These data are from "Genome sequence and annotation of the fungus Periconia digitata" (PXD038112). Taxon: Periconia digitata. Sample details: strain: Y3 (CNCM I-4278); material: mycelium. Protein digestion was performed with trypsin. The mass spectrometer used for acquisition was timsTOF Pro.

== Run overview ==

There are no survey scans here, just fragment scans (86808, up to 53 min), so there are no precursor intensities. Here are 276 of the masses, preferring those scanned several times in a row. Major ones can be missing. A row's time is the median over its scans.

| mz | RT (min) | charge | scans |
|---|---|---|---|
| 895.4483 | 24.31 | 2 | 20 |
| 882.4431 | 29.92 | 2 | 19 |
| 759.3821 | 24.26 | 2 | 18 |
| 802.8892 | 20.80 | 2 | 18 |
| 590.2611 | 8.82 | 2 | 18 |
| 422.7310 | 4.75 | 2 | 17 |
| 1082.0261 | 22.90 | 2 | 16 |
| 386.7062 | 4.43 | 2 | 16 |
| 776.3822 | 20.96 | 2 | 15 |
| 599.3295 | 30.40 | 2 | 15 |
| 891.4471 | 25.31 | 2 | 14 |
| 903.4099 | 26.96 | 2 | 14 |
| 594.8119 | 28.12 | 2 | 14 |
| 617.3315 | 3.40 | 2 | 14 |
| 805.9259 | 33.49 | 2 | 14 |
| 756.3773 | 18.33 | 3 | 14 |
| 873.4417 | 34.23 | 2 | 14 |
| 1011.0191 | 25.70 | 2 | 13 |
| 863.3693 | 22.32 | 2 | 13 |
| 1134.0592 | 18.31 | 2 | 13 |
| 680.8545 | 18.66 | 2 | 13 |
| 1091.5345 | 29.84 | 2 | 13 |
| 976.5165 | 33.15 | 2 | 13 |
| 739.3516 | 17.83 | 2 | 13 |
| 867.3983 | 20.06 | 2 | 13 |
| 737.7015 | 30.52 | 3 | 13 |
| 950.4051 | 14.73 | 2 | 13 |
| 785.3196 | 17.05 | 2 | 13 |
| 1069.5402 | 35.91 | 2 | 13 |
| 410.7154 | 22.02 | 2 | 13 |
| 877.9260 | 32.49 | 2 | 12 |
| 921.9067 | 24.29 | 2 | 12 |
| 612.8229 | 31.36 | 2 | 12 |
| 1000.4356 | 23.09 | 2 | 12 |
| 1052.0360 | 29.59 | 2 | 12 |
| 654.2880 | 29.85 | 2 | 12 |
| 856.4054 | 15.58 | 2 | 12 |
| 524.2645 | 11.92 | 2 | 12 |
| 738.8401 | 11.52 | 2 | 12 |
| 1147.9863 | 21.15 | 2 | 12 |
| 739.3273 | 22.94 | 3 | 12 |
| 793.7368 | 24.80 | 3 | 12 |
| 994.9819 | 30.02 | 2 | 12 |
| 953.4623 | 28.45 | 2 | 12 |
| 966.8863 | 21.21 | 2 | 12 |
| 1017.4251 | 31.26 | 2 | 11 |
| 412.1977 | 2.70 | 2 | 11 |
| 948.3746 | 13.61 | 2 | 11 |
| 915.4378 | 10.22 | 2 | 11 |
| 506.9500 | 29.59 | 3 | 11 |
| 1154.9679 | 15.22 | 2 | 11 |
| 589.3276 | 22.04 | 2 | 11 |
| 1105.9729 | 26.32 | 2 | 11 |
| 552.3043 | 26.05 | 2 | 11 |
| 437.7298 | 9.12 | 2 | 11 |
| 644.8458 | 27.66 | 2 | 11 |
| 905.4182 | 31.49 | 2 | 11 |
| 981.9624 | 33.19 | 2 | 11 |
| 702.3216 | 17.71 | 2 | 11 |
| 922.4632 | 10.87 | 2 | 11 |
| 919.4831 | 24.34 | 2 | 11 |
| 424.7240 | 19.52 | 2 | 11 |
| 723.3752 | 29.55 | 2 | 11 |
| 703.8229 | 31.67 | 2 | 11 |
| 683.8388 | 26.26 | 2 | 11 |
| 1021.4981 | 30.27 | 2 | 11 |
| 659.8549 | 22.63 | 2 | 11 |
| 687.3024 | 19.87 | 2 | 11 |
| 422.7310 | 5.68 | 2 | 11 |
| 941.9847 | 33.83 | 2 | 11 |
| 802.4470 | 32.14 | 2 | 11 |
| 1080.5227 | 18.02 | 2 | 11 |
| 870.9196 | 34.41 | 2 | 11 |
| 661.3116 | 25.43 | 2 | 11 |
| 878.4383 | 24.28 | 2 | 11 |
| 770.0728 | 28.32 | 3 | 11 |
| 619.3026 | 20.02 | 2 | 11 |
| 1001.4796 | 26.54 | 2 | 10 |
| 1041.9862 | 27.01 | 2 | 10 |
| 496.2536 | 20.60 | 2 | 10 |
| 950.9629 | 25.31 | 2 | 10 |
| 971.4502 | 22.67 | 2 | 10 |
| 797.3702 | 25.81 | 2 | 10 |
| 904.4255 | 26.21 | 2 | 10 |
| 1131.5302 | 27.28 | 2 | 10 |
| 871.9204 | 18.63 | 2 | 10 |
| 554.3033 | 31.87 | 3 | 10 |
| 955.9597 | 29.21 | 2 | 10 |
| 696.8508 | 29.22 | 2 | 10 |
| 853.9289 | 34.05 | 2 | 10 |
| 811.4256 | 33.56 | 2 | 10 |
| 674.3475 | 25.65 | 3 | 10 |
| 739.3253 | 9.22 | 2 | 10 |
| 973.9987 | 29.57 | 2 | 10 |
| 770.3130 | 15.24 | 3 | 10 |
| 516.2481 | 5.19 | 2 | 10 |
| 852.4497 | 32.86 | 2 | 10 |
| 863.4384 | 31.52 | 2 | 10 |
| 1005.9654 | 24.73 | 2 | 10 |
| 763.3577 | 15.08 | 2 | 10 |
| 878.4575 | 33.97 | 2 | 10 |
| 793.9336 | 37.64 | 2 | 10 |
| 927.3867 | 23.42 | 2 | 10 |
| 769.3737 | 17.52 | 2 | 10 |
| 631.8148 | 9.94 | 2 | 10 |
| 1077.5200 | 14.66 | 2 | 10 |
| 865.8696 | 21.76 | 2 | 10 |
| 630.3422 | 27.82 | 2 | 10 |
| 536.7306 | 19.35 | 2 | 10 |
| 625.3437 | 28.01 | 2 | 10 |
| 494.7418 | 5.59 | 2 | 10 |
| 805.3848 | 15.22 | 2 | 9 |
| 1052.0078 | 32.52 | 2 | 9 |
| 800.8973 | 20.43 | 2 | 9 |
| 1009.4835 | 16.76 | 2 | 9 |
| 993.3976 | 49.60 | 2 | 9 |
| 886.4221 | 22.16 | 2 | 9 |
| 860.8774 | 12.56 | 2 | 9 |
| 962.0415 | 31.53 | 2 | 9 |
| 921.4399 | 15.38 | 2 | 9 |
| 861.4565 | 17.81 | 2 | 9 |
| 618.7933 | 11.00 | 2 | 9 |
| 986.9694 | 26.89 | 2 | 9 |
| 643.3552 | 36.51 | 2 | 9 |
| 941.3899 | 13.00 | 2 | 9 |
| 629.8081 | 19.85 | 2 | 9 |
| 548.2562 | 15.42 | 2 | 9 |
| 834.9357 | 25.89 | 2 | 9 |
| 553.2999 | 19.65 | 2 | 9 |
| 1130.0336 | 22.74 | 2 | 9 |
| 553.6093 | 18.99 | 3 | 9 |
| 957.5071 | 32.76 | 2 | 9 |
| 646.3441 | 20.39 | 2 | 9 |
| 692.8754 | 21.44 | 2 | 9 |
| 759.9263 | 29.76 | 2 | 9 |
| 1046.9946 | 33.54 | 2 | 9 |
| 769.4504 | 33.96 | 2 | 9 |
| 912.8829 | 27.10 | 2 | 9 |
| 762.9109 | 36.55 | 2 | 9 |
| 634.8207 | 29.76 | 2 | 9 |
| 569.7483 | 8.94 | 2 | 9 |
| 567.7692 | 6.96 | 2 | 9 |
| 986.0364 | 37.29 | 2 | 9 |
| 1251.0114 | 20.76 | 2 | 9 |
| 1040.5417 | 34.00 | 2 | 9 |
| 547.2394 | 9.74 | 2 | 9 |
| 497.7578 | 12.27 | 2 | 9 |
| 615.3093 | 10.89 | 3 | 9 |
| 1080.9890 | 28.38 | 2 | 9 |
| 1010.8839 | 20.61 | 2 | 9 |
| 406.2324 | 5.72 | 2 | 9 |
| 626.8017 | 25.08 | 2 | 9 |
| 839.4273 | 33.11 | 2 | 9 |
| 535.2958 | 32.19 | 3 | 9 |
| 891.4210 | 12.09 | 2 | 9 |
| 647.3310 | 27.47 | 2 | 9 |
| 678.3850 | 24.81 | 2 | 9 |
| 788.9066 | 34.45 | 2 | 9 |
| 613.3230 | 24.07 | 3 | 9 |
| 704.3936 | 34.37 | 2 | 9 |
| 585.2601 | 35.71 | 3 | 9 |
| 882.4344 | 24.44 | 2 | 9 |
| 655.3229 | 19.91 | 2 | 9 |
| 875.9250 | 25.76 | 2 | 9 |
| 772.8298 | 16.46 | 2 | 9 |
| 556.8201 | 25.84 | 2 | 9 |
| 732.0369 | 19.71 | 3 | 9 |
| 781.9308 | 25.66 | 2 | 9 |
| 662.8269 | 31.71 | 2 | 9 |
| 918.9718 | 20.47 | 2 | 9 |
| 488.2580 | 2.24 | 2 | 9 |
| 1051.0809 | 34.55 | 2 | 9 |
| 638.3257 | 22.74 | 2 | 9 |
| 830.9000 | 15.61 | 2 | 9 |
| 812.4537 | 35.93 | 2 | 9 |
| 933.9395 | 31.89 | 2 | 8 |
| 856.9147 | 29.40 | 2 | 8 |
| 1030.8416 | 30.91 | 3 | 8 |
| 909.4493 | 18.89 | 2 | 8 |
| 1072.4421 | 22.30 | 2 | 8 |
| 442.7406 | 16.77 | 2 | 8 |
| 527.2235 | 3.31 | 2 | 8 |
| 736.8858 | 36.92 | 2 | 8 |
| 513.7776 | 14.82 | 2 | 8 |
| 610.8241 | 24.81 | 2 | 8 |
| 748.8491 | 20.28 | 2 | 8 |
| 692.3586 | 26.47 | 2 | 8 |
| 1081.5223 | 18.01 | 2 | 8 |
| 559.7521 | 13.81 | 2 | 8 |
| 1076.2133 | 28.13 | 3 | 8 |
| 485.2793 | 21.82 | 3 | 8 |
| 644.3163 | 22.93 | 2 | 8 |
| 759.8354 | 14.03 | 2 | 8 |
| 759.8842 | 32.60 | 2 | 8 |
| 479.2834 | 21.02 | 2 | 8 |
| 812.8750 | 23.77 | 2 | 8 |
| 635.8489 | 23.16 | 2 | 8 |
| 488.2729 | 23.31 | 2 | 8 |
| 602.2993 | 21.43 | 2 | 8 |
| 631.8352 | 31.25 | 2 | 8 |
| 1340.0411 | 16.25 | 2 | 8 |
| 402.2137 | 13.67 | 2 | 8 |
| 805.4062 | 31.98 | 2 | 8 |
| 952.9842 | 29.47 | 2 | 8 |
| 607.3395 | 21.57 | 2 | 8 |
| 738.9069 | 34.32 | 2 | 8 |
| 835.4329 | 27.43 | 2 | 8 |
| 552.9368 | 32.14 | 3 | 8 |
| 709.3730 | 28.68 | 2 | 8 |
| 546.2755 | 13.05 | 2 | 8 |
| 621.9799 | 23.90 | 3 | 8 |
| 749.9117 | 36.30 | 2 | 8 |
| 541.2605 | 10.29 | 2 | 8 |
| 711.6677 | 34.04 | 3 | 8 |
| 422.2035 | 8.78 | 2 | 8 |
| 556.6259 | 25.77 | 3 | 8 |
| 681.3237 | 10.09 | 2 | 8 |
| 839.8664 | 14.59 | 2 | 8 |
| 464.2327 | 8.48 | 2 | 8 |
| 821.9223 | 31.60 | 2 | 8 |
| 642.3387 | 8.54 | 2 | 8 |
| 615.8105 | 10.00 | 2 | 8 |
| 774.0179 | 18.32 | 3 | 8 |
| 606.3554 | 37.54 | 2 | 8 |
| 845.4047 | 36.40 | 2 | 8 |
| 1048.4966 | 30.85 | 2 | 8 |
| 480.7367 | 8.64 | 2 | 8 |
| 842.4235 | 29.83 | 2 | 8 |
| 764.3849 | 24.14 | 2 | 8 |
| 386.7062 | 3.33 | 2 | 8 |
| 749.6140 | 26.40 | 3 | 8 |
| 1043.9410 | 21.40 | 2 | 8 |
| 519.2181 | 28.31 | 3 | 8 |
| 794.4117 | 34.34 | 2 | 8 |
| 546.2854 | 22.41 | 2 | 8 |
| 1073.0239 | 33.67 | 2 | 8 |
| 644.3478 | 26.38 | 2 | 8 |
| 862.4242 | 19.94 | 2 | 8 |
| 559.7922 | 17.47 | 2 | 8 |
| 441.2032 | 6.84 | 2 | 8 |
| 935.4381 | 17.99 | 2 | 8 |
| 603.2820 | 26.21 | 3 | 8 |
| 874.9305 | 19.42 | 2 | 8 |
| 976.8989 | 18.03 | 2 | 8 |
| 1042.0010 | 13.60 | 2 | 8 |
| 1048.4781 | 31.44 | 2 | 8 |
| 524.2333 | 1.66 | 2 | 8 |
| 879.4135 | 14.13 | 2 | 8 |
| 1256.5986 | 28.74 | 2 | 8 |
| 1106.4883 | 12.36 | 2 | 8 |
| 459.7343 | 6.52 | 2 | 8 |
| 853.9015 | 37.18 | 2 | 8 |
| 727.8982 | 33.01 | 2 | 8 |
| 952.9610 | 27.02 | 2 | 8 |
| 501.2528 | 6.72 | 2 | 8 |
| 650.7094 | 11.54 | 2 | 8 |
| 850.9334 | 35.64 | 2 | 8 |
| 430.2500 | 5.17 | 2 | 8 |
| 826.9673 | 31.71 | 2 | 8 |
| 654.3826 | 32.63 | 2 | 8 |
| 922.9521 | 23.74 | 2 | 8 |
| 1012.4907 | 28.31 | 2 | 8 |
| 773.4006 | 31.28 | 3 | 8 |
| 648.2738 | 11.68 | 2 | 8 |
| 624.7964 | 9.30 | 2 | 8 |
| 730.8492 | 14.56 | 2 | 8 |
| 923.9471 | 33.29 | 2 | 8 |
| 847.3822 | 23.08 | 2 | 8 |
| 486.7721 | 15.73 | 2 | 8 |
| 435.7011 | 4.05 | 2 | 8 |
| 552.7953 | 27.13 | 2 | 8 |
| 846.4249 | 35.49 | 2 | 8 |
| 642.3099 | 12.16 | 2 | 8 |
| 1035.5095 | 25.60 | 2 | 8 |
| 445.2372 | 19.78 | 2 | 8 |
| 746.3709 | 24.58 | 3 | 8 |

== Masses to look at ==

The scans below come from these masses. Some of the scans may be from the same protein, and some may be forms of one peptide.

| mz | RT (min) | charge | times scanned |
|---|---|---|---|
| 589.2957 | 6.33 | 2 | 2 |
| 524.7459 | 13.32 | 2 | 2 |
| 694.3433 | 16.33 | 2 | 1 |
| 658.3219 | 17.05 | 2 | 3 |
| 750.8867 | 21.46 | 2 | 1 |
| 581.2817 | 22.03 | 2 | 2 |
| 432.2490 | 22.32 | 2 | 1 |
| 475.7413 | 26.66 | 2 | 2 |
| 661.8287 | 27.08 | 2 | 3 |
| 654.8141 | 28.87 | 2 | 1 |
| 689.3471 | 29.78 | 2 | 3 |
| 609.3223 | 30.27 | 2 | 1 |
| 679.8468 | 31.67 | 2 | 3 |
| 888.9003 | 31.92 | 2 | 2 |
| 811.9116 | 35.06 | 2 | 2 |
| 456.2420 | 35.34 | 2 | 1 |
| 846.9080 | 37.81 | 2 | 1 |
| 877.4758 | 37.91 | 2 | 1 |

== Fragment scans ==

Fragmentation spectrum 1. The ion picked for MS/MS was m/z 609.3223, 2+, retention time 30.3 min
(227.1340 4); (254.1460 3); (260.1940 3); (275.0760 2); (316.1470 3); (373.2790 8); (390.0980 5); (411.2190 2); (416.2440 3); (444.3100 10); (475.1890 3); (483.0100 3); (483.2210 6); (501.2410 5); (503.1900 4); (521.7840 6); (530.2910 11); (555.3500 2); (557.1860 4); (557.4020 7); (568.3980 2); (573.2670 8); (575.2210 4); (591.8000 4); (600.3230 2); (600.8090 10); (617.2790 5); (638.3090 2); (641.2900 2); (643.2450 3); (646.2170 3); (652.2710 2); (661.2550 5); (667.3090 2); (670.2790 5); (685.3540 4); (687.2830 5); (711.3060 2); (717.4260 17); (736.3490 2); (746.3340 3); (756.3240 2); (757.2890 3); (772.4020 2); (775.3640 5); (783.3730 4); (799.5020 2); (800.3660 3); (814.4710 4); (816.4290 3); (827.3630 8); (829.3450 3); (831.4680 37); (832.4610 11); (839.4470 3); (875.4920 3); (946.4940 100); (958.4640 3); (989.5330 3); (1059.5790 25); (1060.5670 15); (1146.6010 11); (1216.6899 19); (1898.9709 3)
Shortlist: {"ASLDNC(+57.02)IALLK": "99%"}
Fragment ions: 254.1460 = b(3)-H2O, 260.1940 = y(2), 275.0760 = int NC(+57.02), 316.1470 = int SLD, 373.2790 = y(3), 416.2440 = y(7) 2+, 444.3100 = y(4), 483.2210 = b(5)-H2O, 503.1900 = int LDNC(+57.02), 521.7840 = y(9)-NH3 2+, 530.2910 = y(9) 2+, 557.4020 = y(5), 600.3230 = precursor-H2O 2+, 600.8090 = precursor-NH3 2+, 643.2450 = b(6)-H2O, 661.2550 = b(6), 717.4260 = y(6), 756.3240 = b(7)-H2O, 827.3630 = b(8)-H2O, 831.4680 = y(7), 946.4940 = y(8), 958.4640 = b(9), 1059.5790 = y(9), 1146.6010 = y(10)

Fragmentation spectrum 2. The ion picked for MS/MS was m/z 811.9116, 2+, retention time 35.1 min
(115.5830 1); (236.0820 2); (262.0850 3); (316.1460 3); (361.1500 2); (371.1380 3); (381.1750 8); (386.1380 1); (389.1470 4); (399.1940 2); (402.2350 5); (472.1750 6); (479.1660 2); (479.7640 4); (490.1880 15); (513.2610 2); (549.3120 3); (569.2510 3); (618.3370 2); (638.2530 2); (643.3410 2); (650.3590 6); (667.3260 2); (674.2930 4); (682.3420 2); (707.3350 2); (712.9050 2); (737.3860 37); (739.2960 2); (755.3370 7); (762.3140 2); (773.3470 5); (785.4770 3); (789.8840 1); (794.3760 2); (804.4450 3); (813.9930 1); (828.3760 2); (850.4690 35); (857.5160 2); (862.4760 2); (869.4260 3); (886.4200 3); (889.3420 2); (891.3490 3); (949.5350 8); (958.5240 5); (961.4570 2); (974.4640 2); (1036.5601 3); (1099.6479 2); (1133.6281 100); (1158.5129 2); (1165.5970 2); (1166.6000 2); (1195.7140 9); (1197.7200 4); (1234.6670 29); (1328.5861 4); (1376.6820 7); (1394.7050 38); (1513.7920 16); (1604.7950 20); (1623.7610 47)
Shortlist: {"EVC(+57.02)TPSVISTFINR": "99%"}
Fragment ions: 262.0850 = int C(+57.02)T, 361.1500 = a(3), 371.1380 = b(3)-H2O, 389.1470 = b(3), 402.2350 = y(3), 472.1750 = b(4)-H2O, 490.1880 = b(4), 549.3120 = y(4), 650.3590 = y(5), 674.2930 = b(6), 737.3860 = y(6), 755.3370 = b(7)-H2O, 773.3470 = b(7), 850.4690 = y(7), 886.4200 = b(8), 949.5350 = y(8), 1036.5601 = y(9), 1133.6281 = y(10), 1234.6670 = y(11), 1376.6820 = y(12)-H2O, 1394.7050 = y(12)

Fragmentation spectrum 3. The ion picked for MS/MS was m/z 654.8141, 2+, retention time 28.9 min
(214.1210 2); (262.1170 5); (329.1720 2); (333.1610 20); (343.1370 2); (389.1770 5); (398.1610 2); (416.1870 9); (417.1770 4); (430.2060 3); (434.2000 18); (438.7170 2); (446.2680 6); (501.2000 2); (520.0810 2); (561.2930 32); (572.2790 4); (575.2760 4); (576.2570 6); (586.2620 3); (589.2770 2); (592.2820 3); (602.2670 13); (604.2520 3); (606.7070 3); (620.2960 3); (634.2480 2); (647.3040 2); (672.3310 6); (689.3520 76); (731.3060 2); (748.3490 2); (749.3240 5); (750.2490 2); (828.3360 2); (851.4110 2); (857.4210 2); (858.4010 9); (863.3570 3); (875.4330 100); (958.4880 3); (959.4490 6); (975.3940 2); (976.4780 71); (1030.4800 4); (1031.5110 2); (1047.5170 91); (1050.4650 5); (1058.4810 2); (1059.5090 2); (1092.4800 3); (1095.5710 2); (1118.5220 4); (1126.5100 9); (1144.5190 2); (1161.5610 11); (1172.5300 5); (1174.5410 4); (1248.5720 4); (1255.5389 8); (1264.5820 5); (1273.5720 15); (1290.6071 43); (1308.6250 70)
Shortlist: {"FNATWQDITGR": "99%"}
Fragment ions: 262.1170 = b(2), 416.1870 = b(4)-H2O, 417.1770 = b(4)-NH3, 434.2000 = b(4), 446.2680 = y(4), 561.2930 = y(5), 572.2790 = y(10)-H2O 2+, 602.2670 = b(5)-H2O, 672.3310 = y(6)-NH3, 689.3520 = y(6), 731.3060 = b(6)-NH3, 857.4210 = y(7)-H2O, 858.4010 = y(7)-NH3, 863.3570 = b(7), 875.4330 = y(7), 959.4490 = y(8)-NH3, 976.4780 = y(8), 1030.4800 = y(9)-NH3, 1047.5170 = y(9), 1144.5190 = y(10)-NH3, 1161.5610 = y(10), 1308.6250 = precursor

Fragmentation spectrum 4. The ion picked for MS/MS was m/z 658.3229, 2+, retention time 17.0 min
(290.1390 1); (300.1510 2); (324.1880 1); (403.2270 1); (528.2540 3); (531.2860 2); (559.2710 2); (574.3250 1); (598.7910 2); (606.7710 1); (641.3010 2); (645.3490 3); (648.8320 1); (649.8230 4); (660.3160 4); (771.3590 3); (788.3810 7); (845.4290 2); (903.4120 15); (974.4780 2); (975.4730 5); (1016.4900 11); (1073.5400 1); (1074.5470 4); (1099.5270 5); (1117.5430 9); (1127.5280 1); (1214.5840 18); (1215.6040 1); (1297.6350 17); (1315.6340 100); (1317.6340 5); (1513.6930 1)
Shortlist: {"TPTLDQEQIDR": "99%"}
Fragment ions: 290.1390 = y(2), 300.1510 = b(3), 403.2270 = y(3), 528.2540 = b(5), 531.2860 = y(4), 559.2710 = y(9) 2+, 598.7910 = y(10)-H2O 2+, 649.8230 = precursor-NH3 2+, 660.3160 = y(5), 771.3590 = y(6)-NH3, 788.3810 = y(6), 903.4120 = y(7), 1016.4900 = y(8), 1099.5270 = y(9)-H2O, 1117.5430 = y(9), 1214.5840 = y(10), 1315.6340 = precursor

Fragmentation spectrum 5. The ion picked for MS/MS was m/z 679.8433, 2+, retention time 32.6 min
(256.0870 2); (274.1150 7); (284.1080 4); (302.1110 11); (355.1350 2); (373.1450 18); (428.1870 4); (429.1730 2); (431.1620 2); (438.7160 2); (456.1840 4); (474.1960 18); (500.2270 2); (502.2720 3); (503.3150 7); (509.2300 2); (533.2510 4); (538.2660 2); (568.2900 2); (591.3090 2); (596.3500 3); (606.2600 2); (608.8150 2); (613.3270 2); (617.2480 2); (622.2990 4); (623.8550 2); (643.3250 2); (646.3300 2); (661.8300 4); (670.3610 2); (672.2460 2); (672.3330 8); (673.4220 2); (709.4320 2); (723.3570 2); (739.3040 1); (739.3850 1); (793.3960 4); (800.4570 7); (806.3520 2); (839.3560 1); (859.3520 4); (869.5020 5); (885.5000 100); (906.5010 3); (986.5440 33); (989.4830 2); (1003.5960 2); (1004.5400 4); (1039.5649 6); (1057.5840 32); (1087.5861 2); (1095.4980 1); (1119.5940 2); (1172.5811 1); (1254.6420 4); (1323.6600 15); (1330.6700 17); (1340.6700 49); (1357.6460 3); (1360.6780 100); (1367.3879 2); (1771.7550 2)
Shortlist: {"DWATPDAVGSIVK": "90%"}
Fragment ions: 274.1150 = a(2), 302.1110 = b(2), 355.1350 = b(3)-H2O, 373.1450 = b(3), 456.1840 = b(4)-H2O, 474.1960 = b(4), 503.3150 = y(5), 613.3270 = y(12)-H2O 2+, 673.4220 = y(7), 739.3040 = b(7)-H2O, 885.5000 = y(9), 986.5440 = y(10), 1039.5649 = y(11)-H2O, 1057.5840 = y(11), 1095.4980 = b(11)-H2O

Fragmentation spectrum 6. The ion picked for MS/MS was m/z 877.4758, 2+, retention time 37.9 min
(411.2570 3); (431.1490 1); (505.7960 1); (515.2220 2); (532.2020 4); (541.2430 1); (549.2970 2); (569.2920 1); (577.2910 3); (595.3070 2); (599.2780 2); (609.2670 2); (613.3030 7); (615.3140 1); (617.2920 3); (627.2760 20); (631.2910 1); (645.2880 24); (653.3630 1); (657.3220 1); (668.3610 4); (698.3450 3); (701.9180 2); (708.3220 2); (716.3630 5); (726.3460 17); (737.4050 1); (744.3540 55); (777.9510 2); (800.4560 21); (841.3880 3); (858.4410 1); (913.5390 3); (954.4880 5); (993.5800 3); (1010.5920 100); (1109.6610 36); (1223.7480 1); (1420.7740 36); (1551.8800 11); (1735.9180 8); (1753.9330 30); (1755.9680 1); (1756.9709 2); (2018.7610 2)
Shortlist: {"SDMPTIVPIPGATLVSR": "90%"}
Fragment ions: 411.2570 = int PTIV, 505.7960 = y(10) 2+, 532.2020 = b(5), 617.2920 = a(6), 627.2760 = b(6)-H2O, 645.2880 = b(6), 701.9180 = y(14)-H2O 2+, 716.3630 = a(7), 726.3460 = b(7)-H2O, 744.3540 = b(7), 800.4560 = y(8), 913.5390 = y(9), 954.4880 = b(9), 1010.5920 = y(10), 1109.6610 = y(11), 1551.8800 = y(15), 1753.9330 = precursor

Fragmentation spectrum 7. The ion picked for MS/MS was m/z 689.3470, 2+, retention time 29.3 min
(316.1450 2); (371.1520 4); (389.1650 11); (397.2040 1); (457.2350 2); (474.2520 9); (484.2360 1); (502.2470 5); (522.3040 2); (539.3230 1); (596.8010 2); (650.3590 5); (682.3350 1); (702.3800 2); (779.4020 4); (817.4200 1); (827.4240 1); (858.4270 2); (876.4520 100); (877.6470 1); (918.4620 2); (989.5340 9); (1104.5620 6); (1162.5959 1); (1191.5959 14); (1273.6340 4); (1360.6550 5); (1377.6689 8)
Shortlist: {"SVSDIPEQSFLR": "99%"}
Fragment ions: 371.1520 = b(4)-H2O, 389.1650 = b(4), 474.2520 = a(5), 484.2360 = b(5)-H2O, 502.2470 = b(5), 522.3040 = y(4), 650.3590 = y(5), 779.4020 = y(6), 876.4520 = y(7), 989.5340 = y(8), 1104.5620 = y(9), 1191.5959 = y(10), 1273.6340 = y(11)-NH3

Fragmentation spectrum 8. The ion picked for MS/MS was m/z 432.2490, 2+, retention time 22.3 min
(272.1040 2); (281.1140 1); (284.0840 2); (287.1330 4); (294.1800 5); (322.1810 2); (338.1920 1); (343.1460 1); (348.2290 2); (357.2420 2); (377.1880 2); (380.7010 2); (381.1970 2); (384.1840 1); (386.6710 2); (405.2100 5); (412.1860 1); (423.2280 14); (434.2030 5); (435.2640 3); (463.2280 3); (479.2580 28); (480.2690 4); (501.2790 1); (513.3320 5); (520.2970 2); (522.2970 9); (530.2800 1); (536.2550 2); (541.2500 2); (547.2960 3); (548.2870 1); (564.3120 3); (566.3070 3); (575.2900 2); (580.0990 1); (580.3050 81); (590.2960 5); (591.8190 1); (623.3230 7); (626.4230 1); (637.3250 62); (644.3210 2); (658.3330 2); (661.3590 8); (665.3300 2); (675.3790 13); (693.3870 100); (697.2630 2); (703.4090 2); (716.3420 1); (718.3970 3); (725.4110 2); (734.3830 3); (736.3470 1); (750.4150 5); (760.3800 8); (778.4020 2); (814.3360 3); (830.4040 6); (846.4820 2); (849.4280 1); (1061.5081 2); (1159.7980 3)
Shortlist: {"GLLTGQFK": "70%"}
Fragment ions: 287.1330 = int TGQ, 294.1800 = y(2), 338.1920 = y(6)-H2O 2+, 405.2100 = y(3)-NH3, 434.2030 = int TGQF, 479.2580 = y(4), 580.3050 = y(5), 675.3790 = y(6)-H2O, 693.3870 = y(6)

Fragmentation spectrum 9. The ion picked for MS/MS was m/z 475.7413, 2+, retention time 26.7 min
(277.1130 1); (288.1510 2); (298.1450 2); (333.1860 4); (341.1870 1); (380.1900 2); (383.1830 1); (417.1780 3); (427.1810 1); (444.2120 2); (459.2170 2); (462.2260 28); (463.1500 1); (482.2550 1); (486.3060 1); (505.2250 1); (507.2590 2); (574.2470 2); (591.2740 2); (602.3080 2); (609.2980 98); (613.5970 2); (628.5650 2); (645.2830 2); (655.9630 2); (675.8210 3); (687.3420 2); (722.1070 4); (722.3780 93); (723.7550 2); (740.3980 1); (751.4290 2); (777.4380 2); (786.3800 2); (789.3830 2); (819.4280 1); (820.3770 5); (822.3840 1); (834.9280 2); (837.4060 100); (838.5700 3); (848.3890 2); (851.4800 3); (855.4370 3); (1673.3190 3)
Shortlist: {"IDIFESAR": "90%"}
Fragment ions: 333.1860 = y(3), 462.2260 = y(4), 505.2250 = int DIFE, 609.2980 = y(5), 722.3780 = y(6), 820.3770 = y(7)-NH3, 837.4060 = y(7)

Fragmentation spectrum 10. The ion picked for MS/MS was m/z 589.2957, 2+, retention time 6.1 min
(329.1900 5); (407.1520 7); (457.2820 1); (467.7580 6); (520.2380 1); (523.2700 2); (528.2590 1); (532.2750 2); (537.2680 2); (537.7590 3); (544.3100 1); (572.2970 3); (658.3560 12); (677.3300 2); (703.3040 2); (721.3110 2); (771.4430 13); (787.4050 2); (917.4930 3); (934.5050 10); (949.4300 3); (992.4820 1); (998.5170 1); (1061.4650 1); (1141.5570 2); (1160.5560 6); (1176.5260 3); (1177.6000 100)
Shortlist: unidentified

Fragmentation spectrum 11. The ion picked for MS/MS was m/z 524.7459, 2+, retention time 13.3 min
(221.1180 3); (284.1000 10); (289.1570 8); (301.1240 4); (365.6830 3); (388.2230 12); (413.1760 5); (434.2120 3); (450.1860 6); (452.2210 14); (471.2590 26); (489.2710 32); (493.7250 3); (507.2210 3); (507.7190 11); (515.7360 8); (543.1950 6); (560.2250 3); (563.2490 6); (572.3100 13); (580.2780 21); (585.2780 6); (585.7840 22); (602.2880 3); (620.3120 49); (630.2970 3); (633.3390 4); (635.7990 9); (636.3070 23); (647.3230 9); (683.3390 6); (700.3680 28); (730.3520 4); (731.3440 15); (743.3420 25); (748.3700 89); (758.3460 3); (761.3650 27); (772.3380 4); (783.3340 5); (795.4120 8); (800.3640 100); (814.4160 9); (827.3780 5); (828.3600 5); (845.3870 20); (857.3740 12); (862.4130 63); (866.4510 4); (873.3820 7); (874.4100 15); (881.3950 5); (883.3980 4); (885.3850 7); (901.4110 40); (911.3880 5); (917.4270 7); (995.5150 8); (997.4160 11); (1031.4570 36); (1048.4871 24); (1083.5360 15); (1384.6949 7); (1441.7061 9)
Shortlist: {"WNQMTVNR": "99%"}
Fragment ions: 284.1000 = b(2)-NH3, 289.1570 = y(2), 301.1240 = b(2), 365.6830 = y(6)-H2O 2+, 388.2230 = y(3), 471.2590 = y(4)-H2O, 489.2710 = y(4), 515.7360 = precursor-H2O 2+, 543.1950 = b(4)-NH3, 560.2250 = b(4), 620.3120 = y(5), 730.3520 = y(6)-H2O, 731.3440 = y(6)-NH3, 748.3700 = y(6), 845.3870 = y(7)-NH3, 857.3740 = b(7)-NH3, 862.4130 = y(7), 1048.4871 = precursor

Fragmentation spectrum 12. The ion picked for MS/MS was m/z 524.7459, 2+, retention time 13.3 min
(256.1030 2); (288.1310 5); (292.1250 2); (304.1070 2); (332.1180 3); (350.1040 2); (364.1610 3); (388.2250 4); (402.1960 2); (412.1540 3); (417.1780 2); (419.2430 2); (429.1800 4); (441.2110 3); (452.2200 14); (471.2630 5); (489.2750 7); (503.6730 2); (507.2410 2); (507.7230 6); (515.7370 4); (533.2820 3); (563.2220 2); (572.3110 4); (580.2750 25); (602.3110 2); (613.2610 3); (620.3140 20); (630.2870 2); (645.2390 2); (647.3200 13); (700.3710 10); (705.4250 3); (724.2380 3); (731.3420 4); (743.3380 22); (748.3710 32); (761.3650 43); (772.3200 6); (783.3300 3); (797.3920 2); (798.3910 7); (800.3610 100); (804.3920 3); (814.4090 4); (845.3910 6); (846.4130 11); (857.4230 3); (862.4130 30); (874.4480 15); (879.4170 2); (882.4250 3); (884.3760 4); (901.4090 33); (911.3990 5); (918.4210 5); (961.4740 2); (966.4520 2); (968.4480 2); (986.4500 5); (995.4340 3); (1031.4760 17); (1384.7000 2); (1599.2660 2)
Same precursor as scan 11 and at about the same time. Shared peaks include scan 11's y(3), y(4), y(5), y(6) and y(7).
Shortlist: {"WNQMTVNR": "99%"}
Fragment ions: 388.2250 = y(3), 412.1540 = b(3)-NH3, 429.1800 = b(3), 471.2630 = y(4)-H2O, 489.2750 = y(4), 620.3140 = y(5), 731.3420 = y(6)-NH3, 748.3710 = y(6), 845.3910 = y(7)-NH3, 862.4130 = y(7)

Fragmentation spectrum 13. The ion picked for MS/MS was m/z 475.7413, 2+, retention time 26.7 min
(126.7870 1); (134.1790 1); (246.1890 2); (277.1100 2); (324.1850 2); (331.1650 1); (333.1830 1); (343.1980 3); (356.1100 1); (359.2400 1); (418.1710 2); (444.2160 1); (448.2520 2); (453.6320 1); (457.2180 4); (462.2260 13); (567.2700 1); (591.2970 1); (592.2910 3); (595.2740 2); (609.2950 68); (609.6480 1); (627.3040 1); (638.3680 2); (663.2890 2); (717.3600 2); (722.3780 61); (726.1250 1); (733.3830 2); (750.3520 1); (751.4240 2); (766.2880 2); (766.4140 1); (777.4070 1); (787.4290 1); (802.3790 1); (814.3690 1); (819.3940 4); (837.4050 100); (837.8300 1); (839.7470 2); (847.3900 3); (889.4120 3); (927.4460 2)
The same precursor as scan 9 and at about the same time. Shared peaks include scan 9's y(3), y(4), y(5), y(6) and y(7).
Shortlist: {"IDIFESAR": "90%"}
Fragment ions: 333.1830 = y(3), 444.2160 = y(4)-H2O, 462.2260 = y(4), 609.2950 = y(5), 722.3780 = y(6), 819.3940 = y(7)-H2O, 837.4050 = y(7)

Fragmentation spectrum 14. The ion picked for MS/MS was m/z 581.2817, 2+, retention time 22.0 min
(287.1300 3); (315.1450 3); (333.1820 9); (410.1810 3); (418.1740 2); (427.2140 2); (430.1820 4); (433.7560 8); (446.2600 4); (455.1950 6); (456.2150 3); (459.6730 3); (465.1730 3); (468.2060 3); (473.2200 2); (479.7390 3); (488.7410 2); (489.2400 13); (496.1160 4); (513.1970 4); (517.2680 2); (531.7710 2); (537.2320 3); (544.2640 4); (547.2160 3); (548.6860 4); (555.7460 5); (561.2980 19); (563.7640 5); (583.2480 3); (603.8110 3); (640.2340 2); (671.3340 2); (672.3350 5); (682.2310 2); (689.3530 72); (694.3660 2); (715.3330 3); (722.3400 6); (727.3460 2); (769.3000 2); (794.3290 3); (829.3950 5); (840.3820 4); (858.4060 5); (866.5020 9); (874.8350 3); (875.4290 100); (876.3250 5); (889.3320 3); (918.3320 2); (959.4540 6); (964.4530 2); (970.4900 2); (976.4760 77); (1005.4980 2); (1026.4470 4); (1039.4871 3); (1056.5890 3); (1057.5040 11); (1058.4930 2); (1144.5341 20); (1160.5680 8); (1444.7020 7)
Against scan 3, this peptide measures about 147.06 Da lighter. The peaks in common include scan 3's y(4), y(5), y(6), y(7) and y(8). Shifted by that mass: that scan's b(4) to 287.1300 (b(3) here).
Shortlist: {"NATWQDITGR": "99%"}
Fragment ions: 287.1300 = b(3), 315.1450 = int WQ, 333.1820 = y(3), 446.2600 = y(4), 455.1950 = b(4)-H2O, 473.2200 = b(4), 479.7390 = y(8)-H2O 2+, 488.7410 = y(8) 2+, 544.2640 = y(5)-NH3, 561.2980 = y(5), 583.2480 = b(5)-H2O, 671.3340 = y(6)-H2O, 672.3350 = y(6)-NH3, 689.3530 = y(6), 829.3950 = b(7), 858.4060 = y(7)-NH3, 875.4290 = y(7), 959.4540 = y(8)-NH3, 976.4760 = y(8)

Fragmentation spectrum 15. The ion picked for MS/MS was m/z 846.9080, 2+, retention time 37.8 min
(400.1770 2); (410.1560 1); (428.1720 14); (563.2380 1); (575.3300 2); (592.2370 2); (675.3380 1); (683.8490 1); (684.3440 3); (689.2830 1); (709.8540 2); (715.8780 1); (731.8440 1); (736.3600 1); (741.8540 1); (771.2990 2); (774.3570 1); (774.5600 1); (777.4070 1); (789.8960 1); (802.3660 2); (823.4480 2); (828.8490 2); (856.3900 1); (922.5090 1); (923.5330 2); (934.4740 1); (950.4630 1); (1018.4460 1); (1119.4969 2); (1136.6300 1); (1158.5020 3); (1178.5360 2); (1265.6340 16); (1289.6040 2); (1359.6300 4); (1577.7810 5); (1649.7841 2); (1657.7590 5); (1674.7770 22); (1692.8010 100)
Shortlist: {"DPNTPMDVTFSVLEK": "90%"}
Fragment ions: 400.1770 = a(4), 410.1560 = b(4)-H2O, 428.1720 = b(4), 575.3300 = y(5), 675.3380 = y(12)-NH3 2+, 683.8490 = y(12) 2+, 771.2990 = b(7), 823.4480 = y(7), 922.5090 = y(8), 1265.6340 = y(11), 1577.7810 = y(14), 1692.8010 = precursor

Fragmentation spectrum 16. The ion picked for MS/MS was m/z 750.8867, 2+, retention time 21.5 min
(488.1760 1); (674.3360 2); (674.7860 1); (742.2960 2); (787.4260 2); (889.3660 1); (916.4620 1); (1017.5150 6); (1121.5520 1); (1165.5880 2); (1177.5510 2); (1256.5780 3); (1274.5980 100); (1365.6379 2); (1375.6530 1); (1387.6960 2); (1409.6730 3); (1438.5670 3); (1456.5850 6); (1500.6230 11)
Shortlist: {"IIPC(+57.02)TELSSNPAAK": "99%"}
Fragment ions: 488.1760 = int PC(+57.02)TE, 674.3360 = y(7), 787.4260 = y(8), 916.4620 = y(9), 1017.5150 = y(10), 1177.5510 = y(11), 1256.5780 = y(12)-H2O, 1274.5980 = y(12), 1387.6960 = y(13)

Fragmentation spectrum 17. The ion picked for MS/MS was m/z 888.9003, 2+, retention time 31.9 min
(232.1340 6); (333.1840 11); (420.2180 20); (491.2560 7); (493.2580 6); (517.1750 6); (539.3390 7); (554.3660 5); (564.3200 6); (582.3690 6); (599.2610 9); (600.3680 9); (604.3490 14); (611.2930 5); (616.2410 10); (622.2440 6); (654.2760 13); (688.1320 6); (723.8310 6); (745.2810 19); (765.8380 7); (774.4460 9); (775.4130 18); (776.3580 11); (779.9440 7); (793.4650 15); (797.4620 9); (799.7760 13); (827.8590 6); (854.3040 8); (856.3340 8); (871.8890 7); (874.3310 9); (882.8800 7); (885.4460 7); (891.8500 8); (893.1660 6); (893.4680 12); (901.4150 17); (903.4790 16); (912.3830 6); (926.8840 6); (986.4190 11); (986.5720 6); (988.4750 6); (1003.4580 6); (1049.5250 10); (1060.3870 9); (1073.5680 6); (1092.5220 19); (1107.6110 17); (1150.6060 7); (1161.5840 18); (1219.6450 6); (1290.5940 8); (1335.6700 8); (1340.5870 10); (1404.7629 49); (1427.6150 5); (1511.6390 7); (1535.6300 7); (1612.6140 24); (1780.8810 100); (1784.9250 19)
Shortlist: {"DLEEEEEEGLLASTGR": "99%"}
Fragment ions: 333.1840 = y(3), 420.2180 = y(4), 491.2560 = y(5), 517.1750 = int EEEE, 604.3490 = y(6), 616.2410 = b(5), 745.2810 = b(6), 765.8380 = y(14)-H2O 2+, 774.4460 = y(8), 856.3340 = b(7)-H2O, 874.3310 = b(7), 903.4790 = y(9), 1060.3870 = b(9), 1161.5840 = y(11), 1290.5940 = y(12)

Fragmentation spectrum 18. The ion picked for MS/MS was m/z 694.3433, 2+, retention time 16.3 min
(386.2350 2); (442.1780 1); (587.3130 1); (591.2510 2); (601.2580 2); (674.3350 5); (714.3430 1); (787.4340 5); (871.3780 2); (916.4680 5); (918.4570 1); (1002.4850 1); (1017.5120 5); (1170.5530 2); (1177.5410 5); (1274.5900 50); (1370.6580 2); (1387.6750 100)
Relative to scan 16, the neutral mass is about 113.09 Da lighter. The peaks in common include that scan's y(7), y(8), y(9), y(10), y(11) and y(12).
Shortlist: {"IPC(+57.02)TELSSNPAAK": "99%"}
Fragment ions: 386.2350 = y(4), 587.3130 = y(6), 601.2580 = b(5), 674.3350 = y(7), 714.3430 = b(6), 787.4340 = y(8), 916.4680 = y(9), 1017.5120 = y(10), 1170.5530 = b(11), 1177.5410 = y(11), 1274.5900 = y(12), 1387.6750 = precursor

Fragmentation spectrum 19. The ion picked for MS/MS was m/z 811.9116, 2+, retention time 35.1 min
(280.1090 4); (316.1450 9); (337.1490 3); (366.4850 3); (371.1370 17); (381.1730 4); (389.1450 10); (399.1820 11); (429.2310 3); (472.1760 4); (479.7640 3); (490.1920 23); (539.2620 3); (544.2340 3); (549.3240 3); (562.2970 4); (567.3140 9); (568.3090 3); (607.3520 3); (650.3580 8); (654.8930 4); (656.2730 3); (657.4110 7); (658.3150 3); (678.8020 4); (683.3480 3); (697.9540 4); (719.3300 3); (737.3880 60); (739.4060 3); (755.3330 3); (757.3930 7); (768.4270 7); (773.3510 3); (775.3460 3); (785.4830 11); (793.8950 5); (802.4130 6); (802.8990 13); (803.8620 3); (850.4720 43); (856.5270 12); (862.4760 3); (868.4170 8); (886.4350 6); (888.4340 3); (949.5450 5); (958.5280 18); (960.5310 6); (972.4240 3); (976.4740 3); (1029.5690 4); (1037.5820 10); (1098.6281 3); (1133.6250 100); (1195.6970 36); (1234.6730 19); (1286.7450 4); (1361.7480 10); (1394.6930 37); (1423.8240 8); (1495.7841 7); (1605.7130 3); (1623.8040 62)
Same precursor as scan 2 and at about the same time. Shared peaks include scan 2's b(8), y(5), y(6), y(7), y(8), y(10), y(11) and y(12).
Shortlist: {"EVC(+57.02)TPSVISTFINR": "99%"}
Fragment ions: 371.1370 = b(3)-H2O, 389.1450 = b(3), 472.1760 = b(4)-H2O, 490.1920 = b(4), 567.3140 = y(10) 2+, 650.3580 = y(5), 656.2730 = b(6)-H2O, 737.3880 = y(6), 755.3330 = b(7)-H2O, 773.3510 = b(7), 802.8990 = precursor-H2O 2+, 850.4720 = y(7), 868.4170 = b(8)-H2O, 886.4350 = b(8), 949.5450 = y(8), 1133.6250 = y(10), 1234.6730 = y(11), 1394.6930 = y(12)

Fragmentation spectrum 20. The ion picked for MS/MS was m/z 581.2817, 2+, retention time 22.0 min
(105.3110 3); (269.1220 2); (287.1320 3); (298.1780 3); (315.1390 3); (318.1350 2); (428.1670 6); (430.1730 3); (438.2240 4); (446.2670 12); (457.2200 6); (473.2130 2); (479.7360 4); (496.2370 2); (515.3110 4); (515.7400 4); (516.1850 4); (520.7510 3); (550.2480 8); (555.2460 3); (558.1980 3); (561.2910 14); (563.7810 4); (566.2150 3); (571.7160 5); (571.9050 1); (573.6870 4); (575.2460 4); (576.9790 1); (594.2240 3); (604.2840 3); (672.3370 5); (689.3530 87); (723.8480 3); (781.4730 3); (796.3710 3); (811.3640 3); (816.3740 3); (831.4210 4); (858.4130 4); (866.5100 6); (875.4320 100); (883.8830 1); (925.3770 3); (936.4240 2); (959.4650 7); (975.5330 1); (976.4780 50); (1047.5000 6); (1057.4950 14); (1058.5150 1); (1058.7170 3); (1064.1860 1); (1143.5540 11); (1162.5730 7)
Same precursor as scan 14 and at about the same time. The peaks in common include scan 14's b(3), b(4), y(4), y(5), y(6), y(7) and y(8).
Shortlist: {"NATWQDITGR": "99%"}
Fragment ions: 269.1220 = b(3)-H2O, 287.1320 = b(3), 438.2240 = y(7) 2+, 446.2670 = y(4), 473.2130 = b(4), 479.7360 = y(8)-H2O 2+, 515.7400 = y(9)-NH3 2+, 561.2910 = y(5), 672.3370 = y(6)-NH3, 689.3530 = y(6), 811.3640 = b(7)-H2O, 858.4130 = y(7)-NH3, 875.4320 = y(7), 959.4650 = y(8)-NH3, 976.4780 = y(8), 1047.5000 = y(9)

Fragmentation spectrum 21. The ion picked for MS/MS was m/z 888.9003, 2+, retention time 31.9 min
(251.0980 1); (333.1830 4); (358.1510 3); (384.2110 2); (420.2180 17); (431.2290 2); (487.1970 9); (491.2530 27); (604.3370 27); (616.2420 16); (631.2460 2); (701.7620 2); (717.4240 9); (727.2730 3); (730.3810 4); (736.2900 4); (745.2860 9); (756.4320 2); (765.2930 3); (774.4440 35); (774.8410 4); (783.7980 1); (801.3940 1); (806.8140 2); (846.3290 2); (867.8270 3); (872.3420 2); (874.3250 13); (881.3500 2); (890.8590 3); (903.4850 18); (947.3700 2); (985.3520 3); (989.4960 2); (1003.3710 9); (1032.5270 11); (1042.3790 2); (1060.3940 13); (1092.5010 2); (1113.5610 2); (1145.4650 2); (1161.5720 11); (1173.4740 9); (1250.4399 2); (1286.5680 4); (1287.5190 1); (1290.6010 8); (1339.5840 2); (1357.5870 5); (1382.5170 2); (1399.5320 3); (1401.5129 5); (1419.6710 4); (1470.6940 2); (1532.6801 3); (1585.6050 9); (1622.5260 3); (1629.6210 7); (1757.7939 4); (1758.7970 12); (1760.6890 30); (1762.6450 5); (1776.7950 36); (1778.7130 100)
The same precursor as scan 17 and at about the same time. The peaks in common include that scan's y(3), y(4), y(5), y(6), y(8), y(9), y(11) and y(12).
Shortlist: {"DLEEEEEEGLLASTGR": "99%"}
Fragment ions: 333.1830 = y(3), 420.2180 = y(4), 487.1970 = b(4), 491.2530 = y(5), 604.3370 = y(6), 616.2420 = b(5), 717.4240 = y(7), 727.2730 = b(6)-H2O, 745.2860 = b(6), 756.4320 = y(8)-H2O, 774.4440 = y(8), 774.8410 = y(14) 2+, 846.3290 = a(7), 874.3250 = b(7), 903.4850 = y(9), 985.3520 = b(8)-H2O, 1003.3710 = b(8), 1032.5270 = y(10), 1042.3790 = b(9)-H2O, 1060.3940 = b(9), 1161.5720 = y(11), 1173.4740 = b(10), 1286.5680 = b(11), 1290.6010 = y(12), 1339.5840 = b(12)-H2O, 1357.5870 = b(12), 1419.6710 = y(13), 1776.7950 = precursor

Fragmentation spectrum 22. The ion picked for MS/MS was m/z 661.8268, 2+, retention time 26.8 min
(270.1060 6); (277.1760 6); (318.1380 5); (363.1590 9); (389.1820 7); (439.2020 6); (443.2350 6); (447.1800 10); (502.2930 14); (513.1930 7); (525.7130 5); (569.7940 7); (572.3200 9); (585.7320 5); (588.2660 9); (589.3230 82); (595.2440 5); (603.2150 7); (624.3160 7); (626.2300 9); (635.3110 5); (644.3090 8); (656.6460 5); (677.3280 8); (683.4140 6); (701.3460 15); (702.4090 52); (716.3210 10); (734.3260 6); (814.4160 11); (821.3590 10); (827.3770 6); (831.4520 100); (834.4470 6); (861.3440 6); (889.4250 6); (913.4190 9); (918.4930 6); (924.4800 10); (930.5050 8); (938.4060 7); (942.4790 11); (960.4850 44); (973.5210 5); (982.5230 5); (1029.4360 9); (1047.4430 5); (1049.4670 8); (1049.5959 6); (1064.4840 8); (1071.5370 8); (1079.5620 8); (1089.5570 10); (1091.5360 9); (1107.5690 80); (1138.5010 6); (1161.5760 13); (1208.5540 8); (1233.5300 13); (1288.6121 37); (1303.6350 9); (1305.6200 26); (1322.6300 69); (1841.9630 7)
Shortlist: {"TNFEELSNQLK": "99%"}
Fragment ions: 363.1590 = b(3), 502.2930 = y(4), 589.3230 = y(5), 702.4090 = y(6), 716.3210 = b(6)-H2O, 734.3260 = b(6), 814.4160 = y(7)-NH3, 821.3590 = b(7), 831.4520 = y(7), 942.4790 = y(8)-H2O, 960.4850 = y(8), 1089.5570 = y(9)-H2O, 1107.5690 = y(9)

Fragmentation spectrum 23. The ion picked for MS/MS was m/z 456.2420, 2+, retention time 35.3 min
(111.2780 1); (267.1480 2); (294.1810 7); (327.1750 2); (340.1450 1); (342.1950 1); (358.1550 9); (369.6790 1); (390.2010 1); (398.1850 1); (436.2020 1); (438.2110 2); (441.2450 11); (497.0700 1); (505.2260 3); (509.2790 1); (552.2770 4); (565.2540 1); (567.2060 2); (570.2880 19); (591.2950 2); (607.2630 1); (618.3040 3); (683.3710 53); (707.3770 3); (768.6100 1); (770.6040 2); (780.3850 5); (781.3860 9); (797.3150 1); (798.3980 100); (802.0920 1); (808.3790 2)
Shortlist: {"LDLEFFK": "99%"}
Fragment ions: 294.1810 = y(2), 342.1950 = y(5) 2+, 390.2010 = int LEF, 441.2450 = y(3), 505.2260 = int DLEF, 552.2770 = y(4)-H2O, 570.2880 = y(4), 618.3040 = b(5), 683.3710 = y(5), 780.3850 = y(6)-H2O, 781.3860 = y(6)-NH3, 798.3980 = y(6)

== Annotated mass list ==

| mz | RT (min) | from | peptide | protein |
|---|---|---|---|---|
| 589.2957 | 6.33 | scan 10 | unknown | - |
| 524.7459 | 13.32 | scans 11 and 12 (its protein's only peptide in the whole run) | WNQMTVNR | Uncharacterized protein (A0A9W4UKJ8) (rests on one peptide) |
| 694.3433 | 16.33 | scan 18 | IPC(+57.02)TELSSNPAAK | Probable lysosomal cobalamin transporter (A0A9W4U677) |
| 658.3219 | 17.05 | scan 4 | TPTLDQEQIDR | Probable lysosomal cobalamin transporter (A0A9W4U677) |
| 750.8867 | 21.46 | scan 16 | IIPC(+57.02)TELSSNPAAK | Probable lysosomal cobalamin transporter (A0A9W4U677) |
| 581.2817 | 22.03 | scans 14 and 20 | NATWQDITGR | Probable lysosomal cobalamin transporter (A0A9W4U677) |
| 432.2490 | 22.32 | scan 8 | GLLTGQFK (uncertain) | NADP-dependent oxidoreductase domain-containing protein (A0A9W4XFQ6), if the peptide is right |
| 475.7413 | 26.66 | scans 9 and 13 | IDIFESAR | NADP-dependent oxidoreductase domain-containing protein (A0A9W4XFQ6) |
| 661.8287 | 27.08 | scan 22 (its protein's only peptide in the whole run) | TNFEELSNQLK | Chromosome disjunction protein 3 (A0A9W4U2V4) (rests on one peptide) |
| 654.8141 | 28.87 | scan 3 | FNATWQDITGR | Probable lysosomal cobalamin transporter (A0A9W4U677) |
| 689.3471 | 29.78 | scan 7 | SVSDIPEQSFLR | NADP-dependent oxidoreductase domain-containing protein (A0A9W4XFQ6) |
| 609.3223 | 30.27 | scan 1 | ASLDNC(+57.02)IALLK | NADP-dependent oxidoreductase domain-containing protein (A0A9W4XFQ6) |
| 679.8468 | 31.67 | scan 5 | DWATPDAVGSIVK | Probable lysosomal cobalamin transporter (A0A9W4U677) |
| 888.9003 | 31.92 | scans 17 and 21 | DLEEEEEEGLLASTGR | Probable lysosomal cobalamin transporter (A0A9W4U677) |
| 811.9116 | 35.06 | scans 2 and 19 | EVC(+57.02)TPSVISTFINR | Probable lysosomal cobalamin transporter (A0A9W4U677) |
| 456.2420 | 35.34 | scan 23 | LDLEFFK | Probable lysosomal cobalamin transporter (A0A9W4U677) |
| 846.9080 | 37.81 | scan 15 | DPNTPMDVTFSVLEK | NADP-dependent oxidoreductase domain-containing protein (A0A9W4XFQ6) |
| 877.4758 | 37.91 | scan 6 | SDMPTIVPIPGATLVSR | NADP-dependent oxidoreductase domain-containing protein (A0A9W4XFQ6) |

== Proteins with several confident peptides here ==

- Scans 1, 6, 7, 9, 13 and 15: 5 peptides of NADP-dependent oxidoreductase domain-containing protein (PDIGIT_LOCUS3237, A0A9W4XFQ6). These scans cover residues 101-111, 116-123, 125-139, 216-227 and 273-289 of its 329 residues. Scan 8 may belong here too.
- Scans 2, 3, 4, 5, 14, 16, 17, 18, 19, 20, 21 and 23: 9 peptides of Probable lysosomal cobalamin transporter (PDIGIT_LOCUS2141, A0A9W4U677). These scans cover residues 79-91, 174-180, 475-502, 536-562 and 564-574 of its 585 residues.